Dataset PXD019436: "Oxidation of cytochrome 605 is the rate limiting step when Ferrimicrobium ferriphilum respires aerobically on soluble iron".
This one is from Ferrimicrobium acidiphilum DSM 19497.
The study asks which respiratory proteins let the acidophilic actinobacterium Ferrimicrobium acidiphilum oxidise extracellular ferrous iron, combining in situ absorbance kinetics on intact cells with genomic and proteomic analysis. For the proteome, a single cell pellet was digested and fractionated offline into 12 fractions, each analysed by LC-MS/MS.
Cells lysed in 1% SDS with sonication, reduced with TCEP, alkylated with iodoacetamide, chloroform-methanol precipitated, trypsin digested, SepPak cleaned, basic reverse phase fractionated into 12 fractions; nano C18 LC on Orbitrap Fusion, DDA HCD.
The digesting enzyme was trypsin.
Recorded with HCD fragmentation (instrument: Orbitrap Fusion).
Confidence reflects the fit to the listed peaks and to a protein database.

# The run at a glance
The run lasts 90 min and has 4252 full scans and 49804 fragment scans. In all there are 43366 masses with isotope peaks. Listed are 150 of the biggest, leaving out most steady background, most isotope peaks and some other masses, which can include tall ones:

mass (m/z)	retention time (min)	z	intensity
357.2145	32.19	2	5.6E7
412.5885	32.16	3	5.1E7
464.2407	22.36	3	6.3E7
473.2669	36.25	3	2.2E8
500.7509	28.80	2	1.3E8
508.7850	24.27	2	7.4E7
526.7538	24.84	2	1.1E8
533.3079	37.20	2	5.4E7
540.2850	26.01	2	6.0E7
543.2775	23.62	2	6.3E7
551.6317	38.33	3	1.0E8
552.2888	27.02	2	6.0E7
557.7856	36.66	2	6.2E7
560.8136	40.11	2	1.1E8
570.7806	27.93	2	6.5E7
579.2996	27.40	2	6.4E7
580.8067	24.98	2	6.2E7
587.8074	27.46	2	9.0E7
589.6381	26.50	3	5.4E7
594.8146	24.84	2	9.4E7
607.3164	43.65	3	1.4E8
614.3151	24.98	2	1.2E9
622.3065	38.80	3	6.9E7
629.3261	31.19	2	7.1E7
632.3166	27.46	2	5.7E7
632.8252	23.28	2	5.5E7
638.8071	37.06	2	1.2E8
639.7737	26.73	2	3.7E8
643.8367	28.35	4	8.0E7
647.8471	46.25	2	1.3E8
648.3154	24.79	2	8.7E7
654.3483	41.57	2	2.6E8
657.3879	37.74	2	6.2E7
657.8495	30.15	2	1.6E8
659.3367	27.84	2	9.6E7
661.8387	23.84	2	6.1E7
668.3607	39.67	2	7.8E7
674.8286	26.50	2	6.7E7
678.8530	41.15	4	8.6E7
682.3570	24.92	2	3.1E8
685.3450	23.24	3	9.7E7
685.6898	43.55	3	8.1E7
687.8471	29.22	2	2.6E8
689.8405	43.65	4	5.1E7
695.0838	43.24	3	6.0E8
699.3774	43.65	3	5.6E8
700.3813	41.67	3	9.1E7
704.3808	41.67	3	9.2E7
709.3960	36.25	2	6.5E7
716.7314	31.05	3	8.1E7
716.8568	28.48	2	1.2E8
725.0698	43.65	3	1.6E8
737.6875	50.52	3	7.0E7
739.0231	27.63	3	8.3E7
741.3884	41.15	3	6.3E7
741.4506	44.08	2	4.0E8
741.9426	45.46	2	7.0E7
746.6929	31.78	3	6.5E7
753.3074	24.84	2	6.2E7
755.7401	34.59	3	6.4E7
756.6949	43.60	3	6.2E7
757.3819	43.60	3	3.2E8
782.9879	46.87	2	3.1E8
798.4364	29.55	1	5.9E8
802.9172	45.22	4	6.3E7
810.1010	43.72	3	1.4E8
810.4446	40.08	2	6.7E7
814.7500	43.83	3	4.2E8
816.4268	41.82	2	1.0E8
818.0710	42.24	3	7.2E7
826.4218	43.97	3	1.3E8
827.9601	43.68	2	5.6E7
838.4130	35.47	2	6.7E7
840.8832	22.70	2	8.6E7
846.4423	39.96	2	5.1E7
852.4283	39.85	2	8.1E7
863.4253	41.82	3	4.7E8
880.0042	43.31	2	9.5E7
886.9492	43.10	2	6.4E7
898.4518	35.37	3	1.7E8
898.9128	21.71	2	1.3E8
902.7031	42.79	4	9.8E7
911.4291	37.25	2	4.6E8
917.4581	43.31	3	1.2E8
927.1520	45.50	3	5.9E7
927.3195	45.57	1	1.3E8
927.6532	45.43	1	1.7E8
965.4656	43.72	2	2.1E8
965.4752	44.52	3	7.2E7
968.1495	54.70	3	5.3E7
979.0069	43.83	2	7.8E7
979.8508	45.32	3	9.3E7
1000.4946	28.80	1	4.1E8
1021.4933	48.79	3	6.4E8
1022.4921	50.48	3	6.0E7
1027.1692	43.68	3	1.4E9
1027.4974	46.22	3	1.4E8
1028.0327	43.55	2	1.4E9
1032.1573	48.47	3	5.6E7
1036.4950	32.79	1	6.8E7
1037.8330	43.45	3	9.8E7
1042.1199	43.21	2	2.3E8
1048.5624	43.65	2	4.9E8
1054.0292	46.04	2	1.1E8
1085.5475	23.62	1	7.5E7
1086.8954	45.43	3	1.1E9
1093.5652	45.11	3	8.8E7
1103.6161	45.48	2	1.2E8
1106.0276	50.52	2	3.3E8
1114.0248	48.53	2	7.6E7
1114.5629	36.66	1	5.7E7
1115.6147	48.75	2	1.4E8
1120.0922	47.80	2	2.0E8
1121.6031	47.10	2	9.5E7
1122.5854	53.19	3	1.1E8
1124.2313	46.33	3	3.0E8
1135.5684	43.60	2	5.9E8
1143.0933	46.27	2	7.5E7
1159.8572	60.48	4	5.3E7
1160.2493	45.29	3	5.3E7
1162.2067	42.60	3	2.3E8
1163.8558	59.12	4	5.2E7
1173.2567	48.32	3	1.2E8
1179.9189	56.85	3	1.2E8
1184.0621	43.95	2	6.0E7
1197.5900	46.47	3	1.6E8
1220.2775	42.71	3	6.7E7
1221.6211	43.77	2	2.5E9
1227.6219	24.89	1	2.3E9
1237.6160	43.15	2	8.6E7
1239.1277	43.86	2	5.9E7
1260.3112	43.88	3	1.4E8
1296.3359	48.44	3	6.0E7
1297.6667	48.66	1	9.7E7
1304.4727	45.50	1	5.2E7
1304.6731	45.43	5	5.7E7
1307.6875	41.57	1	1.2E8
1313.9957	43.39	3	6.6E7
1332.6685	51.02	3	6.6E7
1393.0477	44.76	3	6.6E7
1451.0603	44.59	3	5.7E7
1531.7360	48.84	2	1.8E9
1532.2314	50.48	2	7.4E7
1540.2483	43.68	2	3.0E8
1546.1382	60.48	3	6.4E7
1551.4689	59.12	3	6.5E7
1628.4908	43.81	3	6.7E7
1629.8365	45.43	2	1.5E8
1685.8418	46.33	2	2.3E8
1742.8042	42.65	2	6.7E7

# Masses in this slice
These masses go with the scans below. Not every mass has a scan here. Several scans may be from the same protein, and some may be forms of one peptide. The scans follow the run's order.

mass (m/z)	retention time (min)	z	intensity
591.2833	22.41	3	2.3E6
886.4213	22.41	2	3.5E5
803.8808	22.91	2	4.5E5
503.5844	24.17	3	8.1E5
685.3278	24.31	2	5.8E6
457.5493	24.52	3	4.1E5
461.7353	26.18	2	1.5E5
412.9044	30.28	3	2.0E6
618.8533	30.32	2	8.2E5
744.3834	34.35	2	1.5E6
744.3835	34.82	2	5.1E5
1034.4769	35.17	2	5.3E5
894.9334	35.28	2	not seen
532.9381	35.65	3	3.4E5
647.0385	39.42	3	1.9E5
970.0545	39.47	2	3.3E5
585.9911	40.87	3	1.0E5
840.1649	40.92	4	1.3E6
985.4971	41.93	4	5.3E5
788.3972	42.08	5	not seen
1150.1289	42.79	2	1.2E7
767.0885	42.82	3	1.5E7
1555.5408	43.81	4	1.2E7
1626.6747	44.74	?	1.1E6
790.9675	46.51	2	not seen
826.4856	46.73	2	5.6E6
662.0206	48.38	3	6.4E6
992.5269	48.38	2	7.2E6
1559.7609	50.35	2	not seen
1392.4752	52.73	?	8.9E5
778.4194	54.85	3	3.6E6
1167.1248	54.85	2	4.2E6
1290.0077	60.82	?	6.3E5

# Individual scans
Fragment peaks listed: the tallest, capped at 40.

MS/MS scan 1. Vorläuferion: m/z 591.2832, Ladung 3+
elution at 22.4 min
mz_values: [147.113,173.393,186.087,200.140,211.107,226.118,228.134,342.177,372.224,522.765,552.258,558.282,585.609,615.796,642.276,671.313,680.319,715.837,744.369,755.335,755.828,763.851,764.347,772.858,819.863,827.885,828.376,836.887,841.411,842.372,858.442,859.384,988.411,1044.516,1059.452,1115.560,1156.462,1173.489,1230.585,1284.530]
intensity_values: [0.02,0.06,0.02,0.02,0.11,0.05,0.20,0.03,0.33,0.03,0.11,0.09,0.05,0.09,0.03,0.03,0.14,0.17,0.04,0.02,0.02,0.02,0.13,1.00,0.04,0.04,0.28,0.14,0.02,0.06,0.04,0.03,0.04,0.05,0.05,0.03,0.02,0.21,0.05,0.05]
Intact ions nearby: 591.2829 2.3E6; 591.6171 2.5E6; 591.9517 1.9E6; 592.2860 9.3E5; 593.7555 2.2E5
Hits:
#1 VQNAEDAWNTRDPQK | 99%
Protein: SnoaL-like domain protein (FEAC_10700, A0A0D8FV33)
Assignments: y1 147.11, int NA 186.09, a2 200.14, b2-NH3 211.11, int PQ 226.12, b2 228.13, b3 342.18, y3 372.22, y8^2 522.77, y9^2 558.28, parent-NH3^3 585.61, y10^2 615.80, y11-H2O^2 671.31, y11^2 680.32, y12^2 715.84, y13-H2O^2 763.85, y13-NH3^2 764.35, y13^2 772.86, y14-H2O^2 827.89, y14-NH3^2 828.38, y14^2 836.89, y7-NH3 841.41, y7 858.44, y8 1044.52, y9 1115.56, y10 1230.59

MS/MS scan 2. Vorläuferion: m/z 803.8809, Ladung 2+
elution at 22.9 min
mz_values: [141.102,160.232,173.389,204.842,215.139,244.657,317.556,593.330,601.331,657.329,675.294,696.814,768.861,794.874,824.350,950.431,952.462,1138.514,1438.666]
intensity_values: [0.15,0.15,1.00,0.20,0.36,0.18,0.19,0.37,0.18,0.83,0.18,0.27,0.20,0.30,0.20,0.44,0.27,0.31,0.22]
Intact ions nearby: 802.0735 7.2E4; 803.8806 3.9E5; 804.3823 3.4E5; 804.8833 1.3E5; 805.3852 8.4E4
Hits: unidentified

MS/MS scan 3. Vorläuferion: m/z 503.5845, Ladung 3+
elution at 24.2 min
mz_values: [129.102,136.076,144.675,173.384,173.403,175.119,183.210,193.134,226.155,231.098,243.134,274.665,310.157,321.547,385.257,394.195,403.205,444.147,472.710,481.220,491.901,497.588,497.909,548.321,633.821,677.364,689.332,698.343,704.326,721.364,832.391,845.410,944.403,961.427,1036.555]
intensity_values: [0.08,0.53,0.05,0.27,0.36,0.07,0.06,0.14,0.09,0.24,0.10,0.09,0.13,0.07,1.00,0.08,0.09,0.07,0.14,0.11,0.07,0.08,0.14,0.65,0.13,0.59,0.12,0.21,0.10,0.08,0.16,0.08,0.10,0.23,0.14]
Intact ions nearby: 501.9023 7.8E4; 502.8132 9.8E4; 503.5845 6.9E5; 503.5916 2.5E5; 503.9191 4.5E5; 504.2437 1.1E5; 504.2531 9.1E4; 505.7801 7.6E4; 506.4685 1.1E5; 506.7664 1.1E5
Hits:
#1 PKEEYGQEYPLR | 99%
Protein: SnoaL-like domain protein (FEAC_10700, A0A0D8FV33)
Assignments: imm Y 136.08, y1 175.12, y3^2 193.13, b2 226.16, y4^2 274.67, y3 385.26, b8-NH3^2 472.71, b8^2 481.22, parent-H2O^3 497.59, parent-NH3^3 497.91, y4 548.32, y5 677.36, b6 704.33, b7 832.39, y7-NH3 845.41, b8-NH3 944.40, b8 961.43

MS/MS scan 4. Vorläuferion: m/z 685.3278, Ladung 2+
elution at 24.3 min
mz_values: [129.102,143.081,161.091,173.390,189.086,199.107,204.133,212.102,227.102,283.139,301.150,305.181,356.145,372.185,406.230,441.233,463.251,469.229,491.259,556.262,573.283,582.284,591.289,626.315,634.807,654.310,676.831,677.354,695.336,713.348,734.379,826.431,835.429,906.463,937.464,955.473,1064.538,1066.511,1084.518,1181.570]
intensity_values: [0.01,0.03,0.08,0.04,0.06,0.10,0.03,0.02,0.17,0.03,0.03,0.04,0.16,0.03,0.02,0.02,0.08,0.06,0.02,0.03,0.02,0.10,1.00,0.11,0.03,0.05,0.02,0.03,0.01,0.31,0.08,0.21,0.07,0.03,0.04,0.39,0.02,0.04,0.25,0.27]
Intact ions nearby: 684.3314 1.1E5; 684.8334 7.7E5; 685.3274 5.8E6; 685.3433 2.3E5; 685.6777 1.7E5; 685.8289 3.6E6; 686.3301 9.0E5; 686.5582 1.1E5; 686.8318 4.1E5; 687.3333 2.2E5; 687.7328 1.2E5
Hits:
#1 TSPEQ(deam)LSYGTTGK | 99%
Protein: Leucine-binding protein domain-containing protein (FEAC_01550, A0A0D8FY18)
Assignments: y1-H2O 129.10, a2 161.09, b2 189.09, int PE-CO 199.11, y2 204.13, int PE 227.10, y3 305.18, int PEQ(deam) 356.15, y4 406.23, y5 463.25, int PEQ(deam)L 469.23, int PEQ(deam)LS 556.26, y11-H2O^2 582.28, y11^2 591.29, y6 626.32, y12^2 634.81, y7-H2O 695.34, y7 713.35, y8 826.43, y9-H2O 937.46, y9 955.47, y10-H2O 1066.51, y10 1084.52, y11 1181.57

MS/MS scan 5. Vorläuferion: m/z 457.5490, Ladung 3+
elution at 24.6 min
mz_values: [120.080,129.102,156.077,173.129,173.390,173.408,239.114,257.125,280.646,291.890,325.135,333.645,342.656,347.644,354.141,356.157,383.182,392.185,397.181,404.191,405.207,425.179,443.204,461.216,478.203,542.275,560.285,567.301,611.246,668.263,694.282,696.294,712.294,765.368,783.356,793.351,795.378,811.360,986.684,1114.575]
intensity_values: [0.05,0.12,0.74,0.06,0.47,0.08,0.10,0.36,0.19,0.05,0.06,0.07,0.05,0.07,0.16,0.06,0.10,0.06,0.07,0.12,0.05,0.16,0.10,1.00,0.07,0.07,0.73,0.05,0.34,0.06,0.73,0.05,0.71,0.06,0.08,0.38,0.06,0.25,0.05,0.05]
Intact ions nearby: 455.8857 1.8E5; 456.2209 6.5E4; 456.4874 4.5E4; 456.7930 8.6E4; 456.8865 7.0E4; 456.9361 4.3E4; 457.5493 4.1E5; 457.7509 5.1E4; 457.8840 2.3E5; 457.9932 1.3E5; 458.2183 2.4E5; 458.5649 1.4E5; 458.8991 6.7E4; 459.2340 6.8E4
Hits:
#1 SEHAGETVVGFTH | 99%
Protein: Bifunctional RNase H/acid phosphatase (FEAC_20840, A0A0D8FVF9)
Assignments: imm F 120.08, y1 156.08, y2-H2O 239.11, y2 257.13, y5^2 280.65, b7-H2O^2 347.64, b3 354.14, b8-H2O^2 397.18, y3 404.19, b4 425.18, y4-H2O 443.20, y4 461.22, y5-H2O 542.28, y5 560.29, b6 611.25, b7-H2O 694.28, b7 712.29, b8-H2O 793.35, b8 811.36

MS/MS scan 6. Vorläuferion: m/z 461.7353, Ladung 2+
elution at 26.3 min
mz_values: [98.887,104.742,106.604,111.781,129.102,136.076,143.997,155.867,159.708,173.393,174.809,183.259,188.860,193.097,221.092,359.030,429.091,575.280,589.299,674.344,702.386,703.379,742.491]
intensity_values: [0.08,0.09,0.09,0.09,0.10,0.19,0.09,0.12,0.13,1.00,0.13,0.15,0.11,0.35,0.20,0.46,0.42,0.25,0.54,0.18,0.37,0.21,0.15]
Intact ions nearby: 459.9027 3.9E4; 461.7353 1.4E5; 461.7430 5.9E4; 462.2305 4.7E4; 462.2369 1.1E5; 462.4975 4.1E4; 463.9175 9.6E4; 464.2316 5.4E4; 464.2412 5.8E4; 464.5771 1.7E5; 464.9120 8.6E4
Hits:
#1 GYLEAVDR | 40%
Protein: Leucine-binding protein domain-containing protein (FEAC_01550, A0A0D8FY18), if the peptide is right
Assignments: imm Y 136.08, a2 193.10, b2 221.09, y5 589.30, y6 702.39

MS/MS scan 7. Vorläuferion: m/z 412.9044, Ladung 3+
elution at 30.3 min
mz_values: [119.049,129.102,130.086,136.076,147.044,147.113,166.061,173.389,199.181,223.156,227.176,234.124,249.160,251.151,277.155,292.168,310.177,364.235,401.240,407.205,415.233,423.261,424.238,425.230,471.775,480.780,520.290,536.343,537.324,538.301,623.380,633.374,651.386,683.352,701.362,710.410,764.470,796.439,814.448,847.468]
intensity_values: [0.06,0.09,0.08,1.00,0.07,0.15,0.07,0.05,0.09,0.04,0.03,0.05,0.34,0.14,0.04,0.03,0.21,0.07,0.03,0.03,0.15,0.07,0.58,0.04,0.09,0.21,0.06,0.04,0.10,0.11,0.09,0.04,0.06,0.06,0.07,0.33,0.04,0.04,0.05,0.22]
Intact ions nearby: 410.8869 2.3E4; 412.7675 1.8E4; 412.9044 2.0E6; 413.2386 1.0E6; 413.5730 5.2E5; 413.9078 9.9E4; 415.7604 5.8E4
Hits:
#1 YIIHSSLLYK | 99%
Protein: Membrane protein insertase YidC (yidC, A0A0D8FU09)
Assignments: y1-H2O 129.10, y1-NH3 130.09, imm Y 136.08, y1 147.11, int II-CO 199.18, int IH-CO 223.16, int II 227.18, a2 249.16, int IH 251.15, b2 277.16, y2-H2O 292.17, y2 310.18, int IIH 364.24, int SSLL 401.24, y7-H2O^2 415.23, y3 423.26, y7^2 424.24, y8-H2O^2 471.78, y8^2 480.78, y4 536.34, y9^2 537.32, y5 623.38, b6-H2O 683.35, b6 701.36, y6 710.41, b7-H2O 796.44, b7 814.45, y7 847.47

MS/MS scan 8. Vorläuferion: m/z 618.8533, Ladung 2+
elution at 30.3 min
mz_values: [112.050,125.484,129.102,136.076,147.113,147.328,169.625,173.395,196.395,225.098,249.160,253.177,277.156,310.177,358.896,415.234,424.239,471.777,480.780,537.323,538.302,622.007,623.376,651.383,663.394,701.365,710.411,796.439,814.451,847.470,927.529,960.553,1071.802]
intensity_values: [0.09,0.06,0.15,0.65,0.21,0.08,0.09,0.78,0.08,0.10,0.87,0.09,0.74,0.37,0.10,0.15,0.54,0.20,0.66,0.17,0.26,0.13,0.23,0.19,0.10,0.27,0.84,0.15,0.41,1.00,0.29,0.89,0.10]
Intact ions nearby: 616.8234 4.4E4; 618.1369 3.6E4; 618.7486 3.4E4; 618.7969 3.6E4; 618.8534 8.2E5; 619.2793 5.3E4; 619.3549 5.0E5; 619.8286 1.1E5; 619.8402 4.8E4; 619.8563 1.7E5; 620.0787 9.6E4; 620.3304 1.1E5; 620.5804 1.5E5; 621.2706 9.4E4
The same neutral mass as scan 7, in a different charge state and at about the same time. Shared peaks include scan 7's y1, y2, y5, y6, y7, y7^2, y8^2 and y9^2.
Hits:
#1 YIIHSSLLYK | 99%
Protein: Membrane protein insertase YidC (yidC, A0A0D8FU09)
Assignments: y1-H2O 129.10, imm Y 136.08, y1 147.11, int HS 225.10, a2 249.16, b2 277.16, y2 310.18, y7-H2O^2 415.23, y7^2 424.24, y8-H2O^2 471.78, y8^2 480.78, y9^2 537.32, y5 623.38, b6 701.37, y6 710.41, b7-H2O 796.44, b7 814.45, y7 847.47, b8 927.53, y8 960.55

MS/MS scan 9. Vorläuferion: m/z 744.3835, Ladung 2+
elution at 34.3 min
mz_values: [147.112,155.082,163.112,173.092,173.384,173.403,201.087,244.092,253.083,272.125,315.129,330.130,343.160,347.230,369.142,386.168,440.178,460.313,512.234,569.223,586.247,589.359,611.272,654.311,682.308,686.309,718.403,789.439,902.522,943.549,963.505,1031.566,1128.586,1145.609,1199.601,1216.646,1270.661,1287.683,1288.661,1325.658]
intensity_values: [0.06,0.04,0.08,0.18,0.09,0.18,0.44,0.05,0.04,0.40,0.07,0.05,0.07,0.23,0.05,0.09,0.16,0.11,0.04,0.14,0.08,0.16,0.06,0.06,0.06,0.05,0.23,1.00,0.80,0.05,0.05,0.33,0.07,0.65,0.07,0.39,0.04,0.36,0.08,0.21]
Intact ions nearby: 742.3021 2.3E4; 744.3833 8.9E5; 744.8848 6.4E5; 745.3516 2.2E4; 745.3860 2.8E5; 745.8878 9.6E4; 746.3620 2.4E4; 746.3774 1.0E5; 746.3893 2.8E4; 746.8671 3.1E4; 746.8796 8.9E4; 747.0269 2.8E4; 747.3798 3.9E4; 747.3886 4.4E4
Hits:
#1 AEAANEIAQ(deam)EISLK | 99%
Protein: Uncharacterized protein (FEAC_02540, A0A0D8FYU5)
Assignments: y1 147.11, a2 173.09, b2 201.09, int NE 244.09, b3 272.13, int ANE 315.13, int AQ(deam)E 330.13, b4 343.16, y3 347.23, int EAAN 386.17, b5-NH3 440.18, y4 460.31, b6-NH3 569.22, b6 586.25, y5 589.36, b7-NH3 682.31, y6 718.40, y7 789.44, y8 902.52, y9 1031.57, y10-NH3 1128.59, y10 1145.61, y11 1216.65, y12-NH3 1270.66, y12 1287.68

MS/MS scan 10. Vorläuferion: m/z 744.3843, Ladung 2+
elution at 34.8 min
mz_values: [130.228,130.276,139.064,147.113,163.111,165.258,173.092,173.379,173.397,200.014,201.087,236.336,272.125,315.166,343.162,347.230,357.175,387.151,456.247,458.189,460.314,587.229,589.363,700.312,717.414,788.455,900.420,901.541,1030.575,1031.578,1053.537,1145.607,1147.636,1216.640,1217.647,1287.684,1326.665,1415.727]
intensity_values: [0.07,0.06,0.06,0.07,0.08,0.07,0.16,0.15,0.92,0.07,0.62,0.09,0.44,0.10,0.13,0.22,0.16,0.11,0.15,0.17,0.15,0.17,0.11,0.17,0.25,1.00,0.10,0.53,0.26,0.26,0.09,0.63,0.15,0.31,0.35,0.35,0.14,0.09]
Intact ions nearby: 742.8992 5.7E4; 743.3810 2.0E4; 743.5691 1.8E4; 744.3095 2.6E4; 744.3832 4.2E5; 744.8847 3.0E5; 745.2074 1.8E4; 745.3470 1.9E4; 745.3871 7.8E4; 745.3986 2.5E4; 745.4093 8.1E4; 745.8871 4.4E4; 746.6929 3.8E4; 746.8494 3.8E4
The same precursor as scan 9 and at about the same time. A modification may sit on another residue here, which would move the fragments between the two sites. The peaks in common include scan 9's b4, y1, y3, y4, y5, y10, y11 and y12.
Hits:
#1 AEAAN(deam)EIAQEISLK | 99%
Protein: Uncharacterized protein (FEAC_02540, A0A0D8FYU5)
Assignments: y1 147.11, a2 173.09, b2 201.09, b3 272.13, a4 315.17, b4 343.16, y3 347.23, int EAAN(deam) 387.15, b5 458.19, y4 460.31, b6 587.23, y5 589.36, b7 700.31, y6 717.41, y7 788.46, y8 901.54, y9 1030.58, y9 iso1 1031.58, y10 1145.61, y11 1216.64, y11 iso1 1217.65, y12 1287.68

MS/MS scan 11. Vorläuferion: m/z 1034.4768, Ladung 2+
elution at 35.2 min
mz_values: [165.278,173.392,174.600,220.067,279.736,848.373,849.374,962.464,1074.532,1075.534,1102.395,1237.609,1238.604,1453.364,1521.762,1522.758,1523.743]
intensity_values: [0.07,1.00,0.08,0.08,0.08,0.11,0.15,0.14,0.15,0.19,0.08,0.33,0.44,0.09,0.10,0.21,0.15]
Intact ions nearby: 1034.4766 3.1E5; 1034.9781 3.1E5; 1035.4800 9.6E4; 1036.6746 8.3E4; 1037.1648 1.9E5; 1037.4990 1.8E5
Hits:
#1 SSADGQGN(deam)IYLLDSDDQIR | 25%
#2 SSADGQ(deam)GNIYLLDSDDQIR | 25%
These differ only in where the modification sits.
Protein: Tryptophan--tRNA ligase (trpS, A0A0D8FX80), if the peptide is right
Assignments, assuming the first: y7 848.37, y9 1074.53, y9 iso1 1075.53, y10 1237.61, y10 iso1 1238.60, y13 1522.76

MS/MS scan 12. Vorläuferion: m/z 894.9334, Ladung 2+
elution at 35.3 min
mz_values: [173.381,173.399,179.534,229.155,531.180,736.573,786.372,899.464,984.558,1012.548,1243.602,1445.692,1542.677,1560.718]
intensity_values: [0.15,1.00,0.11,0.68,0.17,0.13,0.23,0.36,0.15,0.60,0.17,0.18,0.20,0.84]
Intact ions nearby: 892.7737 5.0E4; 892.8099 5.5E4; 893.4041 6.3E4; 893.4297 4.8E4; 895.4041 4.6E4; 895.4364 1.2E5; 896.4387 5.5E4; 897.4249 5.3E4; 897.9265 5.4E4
Hits:
#1 SADNRIEIIGSSSDDPL | 90%
Protein: Uncharacterized protein (FEAC_02540, A0A0D8FYU5)
Assignments: y2 229.16, b7 786.37, b8 899.46, b9 1012.55, b14 1445.69, b15 1560.72

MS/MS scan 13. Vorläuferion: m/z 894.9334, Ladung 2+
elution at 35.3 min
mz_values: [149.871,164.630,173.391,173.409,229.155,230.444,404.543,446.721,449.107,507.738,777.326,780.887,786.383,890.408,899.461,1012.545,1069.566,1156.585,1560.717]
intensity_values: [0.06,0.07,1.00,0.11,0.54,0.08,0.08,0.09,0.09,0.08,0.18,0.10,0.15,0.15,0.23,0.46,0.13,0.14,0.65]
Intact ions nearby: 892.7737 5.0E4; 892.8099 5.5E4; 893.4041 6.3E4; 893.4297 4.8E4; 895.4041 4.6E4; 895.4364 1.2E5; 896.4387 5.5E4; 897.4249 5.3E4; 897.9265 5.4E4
The same precursor as scan 12 and at about the same time. Recurring here: scan 12's b7, b8, b9, b15 and y2.
Hits:
#1 SADNRIEIIGSSSDDPL | 90%
Protein: Uncharacterized protein (FEAC_02540, A0A0D8FYU5)
Assignments: y2 229.16, y8 777.33, b7 786.38, y9 890.41, b8 899.46, b9 1012.55, b10 1069.57, b15 1560.72

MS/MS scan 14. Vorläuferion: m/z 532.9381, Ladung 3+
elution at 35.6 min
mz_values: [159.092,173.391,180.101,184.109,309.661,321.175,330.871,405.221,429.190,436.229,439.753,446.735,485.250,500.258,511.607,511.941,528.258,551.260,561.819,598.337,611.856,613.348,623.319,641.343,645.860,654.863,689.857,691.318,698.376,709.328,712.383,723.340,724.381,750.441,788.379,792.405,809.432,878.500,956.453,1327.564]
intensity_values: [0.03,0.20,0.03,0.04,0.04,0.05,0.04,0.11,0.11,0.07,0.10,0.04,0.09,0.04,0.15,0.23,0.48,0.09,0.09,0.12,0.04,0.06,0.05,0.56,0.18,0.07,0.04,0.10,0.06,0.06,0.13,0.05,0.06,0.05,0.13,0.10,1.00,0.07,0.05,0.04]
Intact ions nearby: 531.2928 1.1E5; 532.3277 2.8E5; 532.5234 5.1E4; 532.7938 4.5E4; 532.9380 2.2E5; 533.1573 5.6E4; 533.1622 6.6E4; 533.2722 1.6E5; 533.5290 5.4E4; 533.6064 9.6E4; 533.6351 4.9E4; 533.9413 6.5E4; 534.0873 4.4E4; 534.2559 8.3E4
Hits:
#1 HGYAVLM(ox)PNLYFR | 99%
Protein: Carboxymethylenebutenolidase (clcD2, A0A0D8FRK6)
Assignments: b6^2 321.18, y6^2 405.22, b4 429.19, y3 485.25, parent-CH4SO^3 511.61, parent-CH4SO^3 iso1 511.94, b5 528.26, y4 598.34, a6 613.35, b6 641.34, y5 712.38, b7-CH4SO 724.38, b7 788.38, y6-NH3 792.41, y6 809.43

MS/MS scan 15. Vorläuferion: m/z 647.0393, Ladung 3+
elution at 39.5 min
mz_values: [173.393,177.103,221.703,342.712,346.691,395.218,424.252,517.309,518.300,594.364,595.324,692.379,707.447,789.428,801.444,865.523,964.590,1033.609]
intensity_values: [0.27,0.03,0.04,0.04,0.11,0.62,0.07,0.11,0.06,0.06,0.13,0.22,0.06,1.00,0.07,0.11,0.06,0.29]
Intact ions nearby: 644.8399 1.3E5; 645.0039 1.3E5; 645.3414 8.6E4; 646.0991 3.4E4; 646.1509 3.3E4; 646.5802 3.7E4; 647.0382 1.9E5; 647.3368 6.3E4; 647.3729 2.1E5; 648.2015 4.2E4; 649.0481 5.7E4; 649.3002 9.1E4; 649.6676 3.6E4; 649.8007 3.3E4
Hits:
#1 IPALAQLTGVSVPPPPRPE | 90%
Protein: Uncharacterized protein (FEAC_02540, A0A0D8FYU5)
Assignments: y6^2 346.69, y7^2 395.22, b6 594.36, y5 595.32, y6 692.38, b7 707.45, y7 789.43, b9 865.52, b10 964.59, b11-H2O 1033.61

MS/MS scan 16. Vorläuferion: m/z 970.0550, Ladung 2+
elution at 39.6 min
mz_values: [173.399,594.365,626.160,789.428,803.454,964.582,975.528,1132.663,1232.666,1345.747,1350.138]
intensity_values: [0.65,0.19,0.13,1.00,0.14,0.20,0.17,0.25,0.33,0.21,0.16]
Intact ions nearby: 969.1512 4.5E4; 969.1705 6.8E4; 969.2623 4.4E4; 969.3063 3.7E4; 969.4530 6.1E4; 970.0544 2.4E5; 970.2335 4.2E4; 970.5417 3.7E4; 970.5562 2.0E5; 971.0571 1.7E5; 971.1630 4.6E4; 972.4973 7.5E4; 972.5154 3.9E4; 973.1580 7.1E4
Same neutral mass as scan 15, at another charge and at about the same time. Shared peaks include that scan's b6, b10 and y7.
Hits:
#1 IPALAQLTGVSVPPPPRPE | 60%
Protein: Uncharacterized protein (FEAC_02540, A0A0D8FYU5), if the peptide is right
Assignments: b6 594.37, y7 789.43, b10 964.58, y9 975.53, b12-H2O 1132.66, y12 1232.67, y13 1345.75

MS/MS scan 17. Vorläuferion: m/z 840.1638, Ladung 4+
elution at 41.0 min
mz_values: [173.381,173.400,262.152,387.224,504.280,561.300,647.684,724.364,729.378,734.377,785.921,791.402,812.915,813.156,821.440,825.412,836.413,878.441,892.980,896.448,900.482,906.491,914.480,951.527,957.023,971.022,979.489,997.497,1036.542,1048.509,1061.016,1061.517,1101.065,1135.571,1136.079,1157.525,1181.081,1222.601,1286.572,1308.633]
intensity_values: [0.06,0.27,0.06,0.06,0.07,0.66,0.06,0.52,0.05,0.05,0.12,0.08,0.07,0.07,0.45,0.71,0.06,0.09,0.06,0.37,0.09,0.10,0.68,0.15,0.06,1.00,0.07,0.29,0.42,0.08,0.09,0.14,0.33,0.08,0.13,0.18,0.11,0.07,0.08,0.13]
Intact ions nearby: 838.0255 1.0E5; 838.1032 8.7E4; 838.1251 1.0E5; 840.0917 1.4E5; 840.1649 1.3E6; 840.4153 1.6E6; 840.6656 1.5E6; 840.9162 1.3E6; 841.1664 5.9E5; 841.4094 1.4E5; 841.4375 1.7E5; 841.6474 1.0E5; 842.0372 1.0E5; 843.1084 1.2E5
Hits:
#1 STVVIQSHVPGHSQLAWLMEC(cam)TATYGELSR | 99%
Protein: Tryptophan--tRNA ligase (trpS, A0A0D8FX80)
Assignments: y2 262.15, b4 387.22, y4 504.28, y5 561.30, b18^3 647.68, y6 724.36, b14^2 729.38, b20^3 734.38, b15^2 785.92, b16^2 821.44, y7 825.41, y8-H2O 878.44, y8 896.45, b17^2 914.48, b9 951.53, b18^2 971.02, y9-H2O 979.49, y9 997.50, b19^2 1036.54, b20^2 1101.07, y10 1157.53, b21^2 1181.08, b22-H2O^2 1222.60, y11 1286.57, b24-H2O^2 1308.63

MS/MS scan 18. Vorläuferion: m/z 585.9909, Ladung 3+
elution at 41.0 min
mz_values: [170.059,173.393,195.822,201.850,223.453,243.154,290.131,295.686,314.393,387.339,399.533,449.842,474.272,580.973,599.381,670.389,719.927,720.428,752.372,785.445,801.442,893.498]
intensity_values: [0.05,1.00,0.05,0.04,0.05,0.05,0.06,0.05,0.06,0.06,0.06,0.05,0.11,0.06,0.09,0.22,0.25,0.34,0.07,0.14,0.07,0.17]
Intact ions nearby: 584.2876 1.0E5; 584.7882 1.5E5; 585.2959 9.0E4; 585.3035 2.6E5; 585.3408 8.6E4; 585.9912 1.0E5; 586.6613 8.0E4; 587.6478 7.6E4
Hits:
#1 WMVLIDAVAQ(deam)SPIRR | 50%
Protein: Uncharacterized protein (FEAC_02540, A0A0D8FYU5), if the peptide is right
Assignments: a2 290.13, y12^2 670.39, y13^2 719.93, y13^2 iso1 720.43, y14^2 785.45

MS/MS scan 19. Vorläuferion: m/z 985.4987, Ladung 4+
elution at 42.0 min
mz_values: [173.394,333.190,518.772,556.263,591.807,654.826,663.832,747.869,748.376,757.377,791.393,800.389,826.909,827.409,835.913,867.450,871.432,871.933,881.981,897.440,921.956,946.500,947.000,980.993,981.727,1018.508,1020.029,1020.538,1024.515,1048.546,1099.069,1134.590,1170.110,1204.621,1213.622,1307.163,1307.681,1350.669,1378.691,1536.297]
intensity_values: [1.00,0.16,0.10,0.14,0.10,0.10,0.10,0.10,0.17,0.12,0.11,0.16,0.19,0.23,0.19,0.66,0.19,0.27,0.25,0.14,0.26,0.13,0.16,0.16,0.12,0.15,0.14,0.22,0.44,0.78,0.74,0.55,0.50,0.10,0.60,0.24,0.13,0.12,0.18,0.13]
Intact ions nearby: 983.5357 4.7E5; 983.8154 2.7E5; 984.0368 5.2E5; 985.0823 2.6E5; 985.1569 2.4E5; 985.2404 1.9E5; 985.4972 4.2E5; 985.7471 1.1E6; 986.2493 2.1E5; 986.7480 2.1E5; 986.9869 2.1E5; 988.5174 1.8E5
Hits:
#1 HRFDPTIPAFGSWSAATGFQ(deam)GAVLTGTTRPVYVDGTR picked at isotope +1 | 90%
Protein: Leucine-binding protein domain-containing protein (FEAC_01550, A0A0D8FY18)
Assignments: y3 333.19, b4 556.26, b10^2 591.81, b12-H2O^2 654.83, b12^2 663.83, b13-H2O^2 747.87, b13-H2O^2 iso1 748.38, b14^2 800.39, b15-H2O^2 826.91, b15-H2O^2 iso1 827.41, b15^2 835.91, b7 867.45, b16^2 871.43, b16^2 iso1 871.93, y17^2 881.98, b17^2 921.96, y18^2 946.50, y18^2 iso1 947.00, parent-NH3^4 980.99, b9-NH3 1018.51, y19^2 1020.03, y19^2 iso1 1020.54, y30^3 1024.52, y20^2 1048.55, y21^2 1099.07, y22^2 1134.59, y23^2 1170.11, y24-H2O^2 1204.62, y24^2 1213.62, y27^2 1378.69

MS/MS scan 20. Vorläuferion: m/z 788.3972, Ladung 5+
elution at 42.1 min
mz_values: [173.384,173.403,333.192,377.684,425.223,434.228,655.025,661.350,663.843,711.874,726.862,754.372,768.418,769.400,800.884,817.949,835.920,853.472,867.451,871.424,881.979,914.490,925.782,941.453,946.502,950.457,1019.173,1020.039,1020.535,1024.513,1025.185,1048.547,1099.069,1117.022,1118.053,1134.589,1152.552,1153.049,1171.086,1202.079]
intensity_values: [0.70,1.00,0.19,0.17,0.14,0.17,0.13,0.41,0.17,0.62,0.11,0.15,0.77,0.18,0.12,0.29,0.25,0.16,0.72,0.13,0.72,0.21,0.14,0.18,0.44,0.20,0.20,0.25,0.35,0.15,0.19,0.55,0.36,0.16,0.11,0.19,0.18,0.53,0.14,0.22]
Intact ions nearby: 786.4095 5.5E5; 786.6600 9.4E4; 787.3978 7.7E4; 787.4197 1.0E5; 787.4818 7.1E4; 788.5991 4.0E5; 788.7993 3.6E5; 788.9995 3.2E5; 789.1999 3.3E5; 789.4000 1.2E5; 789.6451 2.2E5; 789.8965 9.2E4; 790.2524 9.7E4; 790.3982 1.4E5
Hits:
#1 HRFDPTIPAFGSWSAATGFQ(deam)GAVLTGTTRPVYVDGTR | 90%
Protein: Leucine-binding protein domain-containing protein (FEAC_01550, A0A0D8FY18)
Assignments: y3 333.19, b6^2 377.68, b7-H2O^2 425.22, b7^2 434.23, y12^2 661.35, b12^2 663.84, y13^2 711.87, b6 754.37, y14^2 768.42, y15^2 817.95, b15^2 835.92, y16^2 853.47, b7 867.45, b16^2 871.42, y17^2 881.98, b27^3 925.78, b18-H2O^2 941.45, y18^2 946.50, b18^2 950.46, y19^2 1020.04, y19^2 iso1 1020.54, y30^3 1024.51, y20^2 1048.55, y21^2 1099.07, b21^2 1117.02, y22^2 1134.59, b22^2 1152.55, b23^2 1202.08

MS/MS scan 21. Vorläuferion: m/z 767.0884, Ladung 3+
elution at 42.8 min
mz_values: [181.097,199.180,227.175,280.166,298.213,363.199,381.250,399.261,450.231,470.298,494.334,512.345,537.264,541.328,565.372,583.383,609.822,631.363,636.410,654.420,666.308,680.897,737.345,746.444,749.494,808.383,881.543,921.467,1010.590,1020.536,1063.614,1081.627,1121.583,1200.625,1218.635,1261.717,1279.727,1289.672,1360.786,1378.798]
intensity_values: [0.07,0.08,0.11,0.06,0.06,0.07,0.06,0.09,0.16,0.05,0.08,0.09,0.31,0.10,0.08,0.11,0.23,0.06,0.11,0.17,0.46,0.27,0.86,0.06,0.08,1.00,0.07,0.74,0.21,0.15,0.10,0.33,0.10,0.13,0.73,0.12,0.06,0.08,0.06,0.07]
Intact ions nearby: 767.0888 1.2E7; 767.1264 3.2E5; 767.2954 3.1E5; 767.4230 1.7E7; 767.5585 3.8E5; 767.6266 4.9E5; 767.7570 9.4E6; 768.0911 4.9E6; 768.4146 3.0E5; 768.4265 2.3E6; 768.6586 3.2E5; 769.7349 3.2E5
Hits:
#1 LLATLAALNEAPTVIAAESSTSR | 99%
Protein: Leucine-binding protein domain-containing protein (FEAC_01550, A0A0D8FY18)
Assignments: a2 199.18, b2 227.18, b3 298.21, y3 363.20, b4-H2O 381.25, b4 399.26, y4 450.23, b5-H2O 494.33, b5 512.35, y5 537.26, b6-H2O 565.37, b6 583.38, y12^2 609.82, b7-H2O 636.41, b7 654.42, y6 666.31, y7 737.35, b8-H2O 749.49, y8 808.38, b9 881.54, y9 921.47, b10 1010.59, y10 1020.54, b11-H2O 1063.61, b11 1081.63, y11 1121.58, y12-H2O 1200.63, y12 1218.64, b13-H2O 1261.72, b13 1279.73, y13 1289.67, b14-H2O 1360.79, b14 1378.80

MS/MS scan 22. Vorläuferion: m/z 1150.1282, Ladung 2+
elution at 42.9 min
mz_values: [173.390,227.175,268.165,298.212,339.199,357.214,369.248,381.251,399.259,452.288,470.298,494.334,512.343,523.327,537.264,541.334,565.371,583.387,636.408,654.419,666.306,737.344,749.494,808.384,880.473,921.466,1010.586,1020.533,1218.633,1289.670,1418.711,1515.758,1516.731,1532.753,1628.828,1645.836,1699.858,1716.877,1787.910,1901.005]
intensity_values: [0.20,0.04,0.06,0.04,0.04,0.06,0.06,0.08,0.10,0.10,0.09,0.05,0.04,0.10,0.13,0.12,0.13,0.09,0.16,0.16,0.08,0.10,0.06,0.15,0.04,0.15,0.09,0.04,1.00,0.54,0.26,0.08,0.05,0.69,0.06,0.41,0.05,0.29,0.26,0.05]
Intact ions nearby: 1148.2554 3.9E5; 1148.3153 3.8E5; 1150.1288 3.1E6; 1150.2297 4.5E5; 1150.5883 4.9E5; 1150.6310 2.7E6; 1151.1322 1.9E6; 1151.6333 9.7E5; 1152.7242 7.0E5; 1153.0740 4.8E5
Same neutral mass as scan 21, in a different charge state and at about the same time. Shared peaks include that scan's y5, y6, y7, y8, y9, y10, y12 and y13.
Hits:
#1 LLATLAALNEAPTVIAAESSTSR | 99%
Protein: Leucine-binding protein domain-containing protein (FEAC_01550, A0A0D8FY18)
Assignments: b2 227.18, b3 298.21, int ATLA 357.21, int LAAL 369.25, b4-H2O 381.25, b4 399.26, b5-H2O 494.33, b5 512.34, y5 537.26, b6-H2O 565.37, b6 583.39, b7-H2O 636.41, b7 654.42, y6 666.31, y7 737.34, b8-H2O 749.49, y8 808.38, y9 921.47, b10 1010.59, y10 1020.53, y12 1218.63, y13 1289.67, y14 1418.71, y15 1532.75, y16-NH3 1628.83, y16 1645.84, y17-NH3 1699.86, y17 1716.88, y18 1787.91, y19 1901.01

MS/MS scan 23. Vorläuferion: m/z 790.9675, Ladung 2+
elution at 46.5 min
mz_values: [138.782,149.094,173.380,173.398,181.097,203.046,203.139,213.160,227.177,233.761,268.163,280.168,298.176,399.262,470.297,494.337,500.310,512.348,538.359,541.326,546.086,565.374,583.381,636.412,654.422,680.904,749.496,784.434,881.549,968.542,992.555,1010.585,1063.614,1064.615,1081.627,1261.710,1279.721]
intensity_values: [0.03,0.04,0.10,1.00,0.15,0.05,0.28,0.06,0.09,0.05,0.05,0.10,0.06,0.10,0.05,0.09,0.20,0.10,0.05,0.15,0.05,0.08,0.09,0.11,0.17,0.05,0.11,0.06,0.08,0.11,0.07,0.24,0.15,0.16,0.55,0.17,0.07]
Relative to scan 22, this peptide measures about 718.32 Da lighter. Recurring here: scan 22's b2, b4, b5, b6, b7 and b10. Shifted by that mass: that scan's y9 to 203.14 (y2 here), y12 to 500.31 (y5 here).
Hits:
#1 LLATLAALNEAPTVIA | 99%
Protein: Leucine-binding protein domain-containing protein (FEAC_01550, A0A0D8FY18)
Assignments: y2 203.14, int VI 213.16, b2 227.18, int PTV-H2O 280.17, int PTV 298.18, b4 399.26, b5-H2O 494.34, y5 500.31, b5 512.35, b6-H2O 565.37, b6 583.38, b7-H2O 636.41, b7 654.42, b8-H2O 749.50, b9 881.55, b10 1010.59, b11-H2O 1063.61, b11-NH3 1064.62, b11 1081.63, b13-H2O 1261.71, b13 1279.72

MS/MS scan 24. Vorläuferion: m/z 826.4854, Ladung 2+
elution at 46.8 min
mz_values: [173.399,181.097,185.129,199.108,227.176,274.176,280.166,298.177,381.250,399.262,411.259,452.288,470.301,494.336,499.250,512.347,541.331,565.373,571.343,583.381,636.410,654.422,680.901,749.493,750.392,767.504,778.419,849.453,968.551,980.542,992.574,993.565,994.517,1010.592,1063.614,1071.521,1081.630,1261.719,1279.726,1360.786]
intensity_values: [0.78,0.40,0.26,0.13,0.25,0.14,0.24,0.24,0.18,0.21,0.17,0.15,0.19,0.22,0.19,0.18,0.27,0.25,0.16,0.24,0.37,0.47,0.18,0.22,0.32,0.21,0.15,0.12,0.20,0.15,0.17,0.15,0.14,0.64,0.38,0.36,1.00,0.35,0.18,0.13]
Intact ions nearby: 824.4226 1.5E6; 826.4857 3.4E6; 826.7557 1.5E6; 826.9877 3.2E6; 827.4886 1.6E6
Relative to scan 23, this peptide measures about 71.04 Da heavier. The peaks in common include scan 23's b2, b4, b5, b6, b7, b10, b11 and b13. Moved by the same mass: scan 23's y2 to 274.18 (y3 here), y5 to 571.34 (y6 here).
Hits:
#1 LLATLAALNEAPTVIAA | 99%
Protein: Leucine-binding protein domain-containing protein (FEAC_01550, A0A0D8FY18)
Assignments: int PT-H2O 181.10, int LA 185.13, int PT 199.11, b2 227.18, y3 274.18, int PTV-H2O 280.17, int PTV 298.18, b4-H2O 381.25, b4 399.26, int PTVI 411.26, b5-H2O 494.34, b5 512.35, b6-H2O 565.37, y6 571.34, b6 583.38, b7-H2O 636.41, b7 654.42, b8-H2O 749.49, b8 767.50, y10-H2O 980.54, b10-H2O 992.57, b10-NH3 993.57, b10 1010.59, b11-H2O 1063.61, b11 1081.63, b13-H2O 1261.72, b13 1279.73, b14-H2O 1360.79

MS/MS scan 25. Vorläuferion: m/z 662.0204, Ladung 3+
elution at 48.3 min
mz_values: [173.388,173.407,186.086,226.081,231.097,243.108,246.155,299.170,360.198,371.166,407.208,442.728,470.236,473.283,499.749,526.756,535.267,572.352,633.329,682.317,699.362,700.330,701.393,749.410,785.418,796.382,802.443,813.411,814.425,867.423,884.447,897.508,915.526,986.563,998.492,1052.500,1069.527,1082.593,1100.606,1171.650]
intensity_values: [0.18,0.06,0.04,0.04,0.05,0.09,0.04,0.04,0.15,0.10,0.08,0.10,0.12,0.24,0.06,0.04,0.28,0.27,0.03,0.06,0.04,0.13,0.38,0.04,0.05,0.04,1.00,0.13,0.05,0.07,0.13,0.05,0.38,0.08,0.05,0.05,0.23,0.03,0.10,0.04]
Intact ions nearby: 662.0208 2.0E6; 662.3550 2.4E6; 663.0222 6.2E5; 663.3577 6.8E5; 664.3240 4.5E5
Hits:
#1 NQQVTELANALTEVLNAR | 99%
Protein: Uncharacterized protein (FEAC_02540, A0A0D8FYU5)
Assignments: int AN 186.09, b2-NH3 226.08, int TE 231.10, b2 243.11, y2 246.16, int LAN 299.17, y3 360.20, b3 371.17, b4 470.24, y4 473.28, y5 572.35, b6-H2O 682.32, b6 700.33, y6 701.39, y7-NH3 785.42, b7-NH3 796.38, y7 802.44, b7 813.41, b8-NH3 867.42, b8 884.45, y8-H2O 897.51, y8 915.53, y9 986.56, b9 998.49, b10-NH3 1052.50, b10 1069.53, y10-H2O 1082.59, y10 1100.61, y11 1171.65

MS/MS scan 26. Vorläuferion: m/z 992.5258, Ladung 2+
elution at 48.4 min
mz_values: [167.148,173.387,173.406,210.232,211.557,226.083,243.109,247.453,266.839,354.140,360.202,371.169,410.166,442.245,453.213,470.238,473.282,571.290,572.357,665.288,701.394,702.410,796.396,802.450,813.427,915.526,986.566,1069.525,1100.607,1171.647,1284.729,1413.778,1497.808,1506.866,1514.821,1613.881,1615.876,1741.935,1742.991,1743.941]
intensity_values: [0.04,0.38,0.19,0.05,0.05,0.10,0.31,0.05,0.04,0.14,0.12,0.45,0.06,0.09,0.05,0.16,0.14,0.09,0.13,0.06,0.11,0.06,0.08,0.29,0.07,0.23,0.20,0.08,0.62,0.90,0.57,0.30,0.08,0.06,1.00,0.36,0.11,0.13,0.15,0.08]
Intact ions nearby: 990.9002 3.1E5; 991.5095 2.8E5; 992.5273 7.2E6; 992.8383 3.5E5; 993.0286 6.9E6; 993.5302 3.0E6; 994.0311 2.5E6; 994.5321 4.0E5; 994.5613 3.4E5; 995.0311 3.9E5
Same neutral mass as scan 25, at another charge and at about the same time. Shared peaks include scan 25's y4, y5, y6, y7, y8, y9, y10 and y11.
Hits:
#1 NQQVTELANALTEVLNAR | 99%
Protein: Uncharacterized protein (FEAC_02540, A0A0D8FYU5)
Assignments: b2-NH3 226.08, b2 243.11, b3-NH3 354.14, y3 360.20, b3 371.17, a4 442.25, b4-NH3 453.21, b4 470.24, y4 473.28, b5 571.29, y5 572.36, y6 701.39, b7-NH3 796.40, y7 802.45, y8 915.53, y9 986.57, b10 1069.53, y10 1100.61, y11 1171.65, y12 1284.73, y13 1413.78, y14-NH3 1497.81, y14 1514.82, y15 1613.88, y16 1741.94

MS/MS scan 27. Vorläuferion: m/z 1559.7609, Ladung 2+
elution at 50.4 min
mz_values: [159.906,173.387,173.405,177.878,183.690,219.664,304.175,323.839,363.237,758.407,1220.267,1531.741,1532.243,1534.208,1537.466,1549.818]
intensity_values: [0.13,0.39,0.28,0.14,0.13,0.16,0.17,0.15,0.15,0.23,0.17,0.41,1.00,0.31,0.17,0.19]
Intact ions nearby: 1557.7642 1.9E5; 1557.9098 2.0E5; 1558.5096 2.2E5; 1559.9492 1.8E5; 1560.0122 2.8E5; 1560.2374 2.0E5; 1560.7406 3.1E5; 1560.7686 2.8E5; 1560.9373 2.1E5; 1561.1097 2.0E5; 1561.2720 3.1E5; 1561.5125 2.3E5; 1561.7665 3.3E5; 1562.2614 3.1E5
Hits: none found

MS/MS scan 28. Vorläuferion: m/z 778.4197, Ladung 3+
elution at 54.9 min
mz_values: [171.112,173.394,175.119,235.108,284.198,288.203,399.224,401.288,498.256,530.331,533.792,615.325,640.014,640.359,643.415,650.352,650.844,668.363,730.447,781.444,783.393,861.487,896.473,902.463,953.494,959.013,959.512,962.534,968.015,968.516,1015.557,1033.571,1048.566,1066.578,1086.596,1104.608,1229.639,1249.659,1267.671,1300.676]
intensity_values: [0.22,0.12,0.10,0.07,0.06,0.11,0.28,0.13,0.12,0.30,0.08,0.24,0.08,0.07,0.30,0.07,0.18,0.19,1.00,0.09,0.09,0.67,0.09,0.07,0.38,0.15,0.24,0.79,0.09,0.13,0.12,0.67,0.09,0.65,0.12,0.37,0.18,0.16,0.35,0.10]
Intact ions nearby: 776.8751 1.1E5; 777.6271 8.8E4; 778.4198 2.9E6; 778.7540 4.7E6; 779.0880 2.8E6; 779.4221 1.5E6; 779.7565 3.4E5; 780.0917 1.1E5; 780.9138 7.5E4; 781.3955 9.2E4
Hits:
#1 VALDPATLDGIYAATMSIELLR | 99%
Protein: Leucine-binding protein domain-containing protein (FEAC_01550, A0A0D8FY18)
Assignments: b2 171.11, y1 175.12, int YA 235.11, b3 284.20, y2 288.20, b4 399.22, y3 401.29, int PATLD 498.26, y4 530.33, y5 643.42, b7-H2O 650.35, b7 668.36, y6 730.45, b8 781.44, y7 861.49, b9 896.47, b10 953.49, y18-H2O^2 959.01, y18-NH3^2 959.51, y8 962.53, y18^2 968.02, y18^2 iso1 968.52, y9-H2O 1015.56, y9 1033.57, b11-H2O 1048.57, b11 1066.58, y10-H2O 1086.60, y10 1104.61, b12 1229.64, y11-H2O 1249.66, y11 1267.67, b13 1300.68

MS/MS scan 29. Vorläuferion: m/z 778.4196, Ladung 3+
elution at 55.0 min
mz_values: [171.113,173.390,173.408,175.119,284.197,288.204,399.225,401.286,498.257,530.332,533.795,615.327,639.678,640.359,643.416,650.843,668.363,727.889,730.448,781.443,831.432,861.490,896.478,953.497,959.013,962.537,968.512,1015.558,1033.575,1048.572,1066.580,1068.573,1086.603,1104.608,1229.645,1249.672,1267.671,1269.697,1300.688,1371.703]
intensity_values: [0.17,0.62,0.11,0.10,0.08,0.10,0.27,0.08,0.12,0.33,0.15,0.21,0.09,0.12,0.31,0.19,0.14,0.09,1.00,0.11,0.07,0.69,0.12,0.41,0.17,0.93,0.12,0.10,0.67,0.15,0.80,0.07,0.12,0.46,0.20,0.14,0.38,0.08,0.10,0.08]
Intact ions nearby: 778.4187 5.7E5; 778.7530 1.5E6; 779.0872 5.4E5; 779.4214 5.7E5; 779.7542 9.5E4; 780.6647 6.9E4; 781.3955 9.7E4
Same precursor as scan 28 and at about the same time. Shared peaks include scan 28's y4, y5, y6, y7, y8, y9, y10 and y11.
Hits:
#1 VALDPATLDGIYAATMSIELLR | 99%
Protein: Leucine-binding protein domain-containing protein (FEAC_01550, A0A0D8FY18)
Assignments: b2 171.11, y1 175.12, b3 284.20, y2 288.20, b4 399.23, y3 401.29, int PATLD 498.26, y4 530.33, y5 643.42, b7 668.36, y6 730.45, b8 781.44, y7 861.49, b9 896.48, b10 953.50, y18-H2O^2 959.01, y8 962.54, y9-H2O 1015.56, y9 1033.58, b11-H2O 1048.57, b11 1066.58, y10-H2O 1086.60, y10 1104.61, b12 1229.65, y11-H2O 1249.67, y11 1267.67, b13 1300.69

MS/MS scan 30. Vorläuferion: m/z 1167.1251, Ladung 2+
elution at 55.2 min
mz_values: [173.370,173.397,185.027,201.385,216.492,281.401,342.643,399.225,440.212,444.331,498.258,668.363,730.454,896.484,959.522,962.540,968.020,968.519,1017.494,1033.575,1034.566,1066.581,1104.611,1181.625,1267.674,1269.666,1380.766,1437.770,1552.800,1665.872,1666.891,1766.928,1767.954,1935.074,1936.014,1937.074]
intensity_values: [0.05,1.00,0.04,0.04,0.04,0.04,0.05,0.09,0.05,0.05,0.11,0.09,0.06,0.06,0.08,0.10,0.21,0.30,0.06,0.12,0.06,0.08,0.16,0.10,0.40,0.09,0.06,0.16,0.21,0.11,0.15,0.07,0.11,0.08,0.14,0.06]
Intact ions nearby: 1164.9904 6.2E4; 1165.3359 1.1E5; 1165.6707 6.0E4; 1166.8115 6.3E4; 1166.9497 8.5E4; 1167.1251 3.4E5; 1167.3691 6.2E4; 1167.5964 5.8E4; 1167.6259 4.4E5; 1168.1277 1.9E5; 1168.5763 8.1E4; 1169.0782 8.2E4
Same neutral mass as scan 29, in a different charge state and at about the same time. Shared peaks include that scan's b7, b9, b11, y6, y8, y9, y10 and y11.
Hits:
#1 VALDPATLDGIYAATMSIELLR | 99%
Protein: Leucine-binding protein domain-containing protein (FEAC_01550, A0A0D8FY18)
Assignments: b4 399.23, int PATLD 498.26, b7 668.36, y6 730.45, b9 896.48, y8 962.54, y18^2 968.02, y18^2 iso1 968.52, y9 1033.58, b11 1066.58, y10 1104.61, y11 1267.67, y12 1380.77, y13 1437.77, y14 1552.80, y15 1665.87, y16 1766.93

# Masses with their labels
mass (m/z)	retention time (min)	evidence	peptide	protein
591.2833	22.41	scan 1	VQNAEDAWNTRDPQK	SnoaL-like domain protein (A0A0D8FV33)
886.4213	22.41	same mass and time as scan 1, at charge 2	VQNAEDAWNTRDPQK	SnoaL-like domain protein (A0A0D8FV33)
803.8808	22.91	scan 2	unlabelled	-
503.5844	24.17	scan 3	PKEEYGQEYPLR	SnoaL-like domain protein (A0A0D8FV33)
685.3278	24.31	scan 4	TSPEQ(deam)LSYGTTGK	Leucine-binding protein domain-containing protein (A0A0D8FY18)
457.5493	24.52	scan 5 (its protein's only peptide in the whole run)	SEHAGETVVGFTH	Bifunctional RNase H/acid phosphatase (A0A0D8FVF9) (rests on one peptide)
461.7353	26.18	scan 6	GYLEAVDR (only a guess)	Leucine-binding protein domain-containing protein (A0A0D8FY18), if the peptide is right
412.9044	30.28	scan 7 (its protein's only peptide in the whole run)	YIIHSSLLYK	yidC (rests on one peptide)
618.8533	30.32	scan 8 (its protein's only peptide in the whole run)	YIIHSSLLYK	yidC (rests on one peptide)
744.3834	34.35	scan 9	AEAANEIAQ(deam)EISLK	Uncharacterized protein (A0A0D8FYU5)
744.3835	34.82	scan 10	AEAAN(deam)EIAQEISLK	Uncharacterized protein (A0A0D8FYU5)
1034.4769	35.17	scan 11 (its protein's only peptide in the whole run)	SSADGQGN(deam)IYLLDSDDQIR (only a guess)	trpS, if the peptide is right (rests on one peptide)
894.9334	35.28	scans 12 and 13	SADNRIEIIGSSSDDPL	Uncharacterized protein (A0A0D8FYU5)
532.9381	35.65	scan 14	HGYAVLM(ox)PNLYFR	clcD2
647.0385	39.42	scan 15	IPALAQLTGVSVPPPPRPE	Uncharacterized protein (A0A0D8FYU5)
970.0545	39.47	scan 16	IPALAQLTGVSVPPPPRPE (uncertain)	Uncharacterized protein (A0A0D8FYU5), if the peptide is right
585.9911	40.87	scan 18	WMVLIDAVAQ(deam)SPIRR (uncertain)	Uncharacterized protein (A0A0D8FYU5), if the peptide is right
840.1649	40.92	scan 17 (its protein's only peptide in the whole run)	STVVIQSHVPGHSQLAWLMEC(cam)TATYGELSR	trpS (rests on one peptide)
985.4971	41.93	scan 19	HRFDPTIPAFGSWSAATGFQ(deam)GAVLTGTTRPVYVDGTR picked at isotope +1	Leucine-binding protein domain-containing protein (A0A0D8FY18)
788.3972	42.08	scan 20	HRFDPTIPAFGSWSAATGFQ(deam)GAVLTGTTRPVYVDGTR	Leucine-binding protein domain-containing protein (A0A0D8FY18)
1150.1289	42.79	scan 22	LLATLAALNEAPTVIAAESSTSR	Leucine-binding protein domain-containing protein (A0A0D8FY18)
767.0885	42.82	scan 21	LLATLAALNEAPTVIAAESSTSR	Leucine-binding protein domain-containing protein (A0A0D8FY18)
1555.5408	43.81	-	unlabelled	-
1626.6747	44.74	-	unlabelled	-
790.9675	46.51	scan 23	LLATLAALNEAPTVIA	Leucine-binding protein domain-containing protein (A0A0D8FY18)
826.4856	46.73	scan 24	LLATLAALNEAPTVIAA	Leucine-binding protein domain-containing protein (A0A0D8FY18)
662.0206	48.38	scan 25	NQQVTELANALTEVLNAR	Uncharacterized protein (A0A0D8FYU5)
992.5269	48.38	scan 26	NQQVTELANALTEVLNAR	Uncharacterized protein (A0A0D8FYU5)
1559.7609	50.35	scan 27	unlabelled	-
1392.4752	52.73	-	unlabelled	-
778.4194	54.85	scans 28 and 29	VALDPATLDGIYAATMSIELLR	Leucine-binding protein domain-containing protein (A0A0D8FY18)
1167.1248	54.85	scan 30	VALDPATLDGIYAATMSIELLR	Leucine-binding protein domain-containing protein (A0A0D8FY18)
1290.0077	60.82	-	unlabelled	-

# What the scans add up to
- Scans 1 and 3: 2 peptides of SnoaL-like domain protein (FEAC_10700, A0A0D8FV33). These scans cover residues 20-34 and 142-153 of its 153 residues.
- Scans 4, 19, 20, 21, 22, 23, 24, 28, 29 and 30: 6 peptides of Leucine-binding protein domain-containing protein (FEAC_01550, A0A0D8FY18). These scans cover residues 197-209, 236-258, 303-324 and 342-378 of its 392 residues. Scan 6 may belong here too.
- Scans 9, 10, 12, 13, 15, 25 and 26: 4 peptides of Uncharacterized protein (FEAC_02540, A0A0D8FYU5). These scans cover residues 71-87, 248-261, 276-293 and 396-414 of its 439 residues. Scans 16 and 18 may belong here too.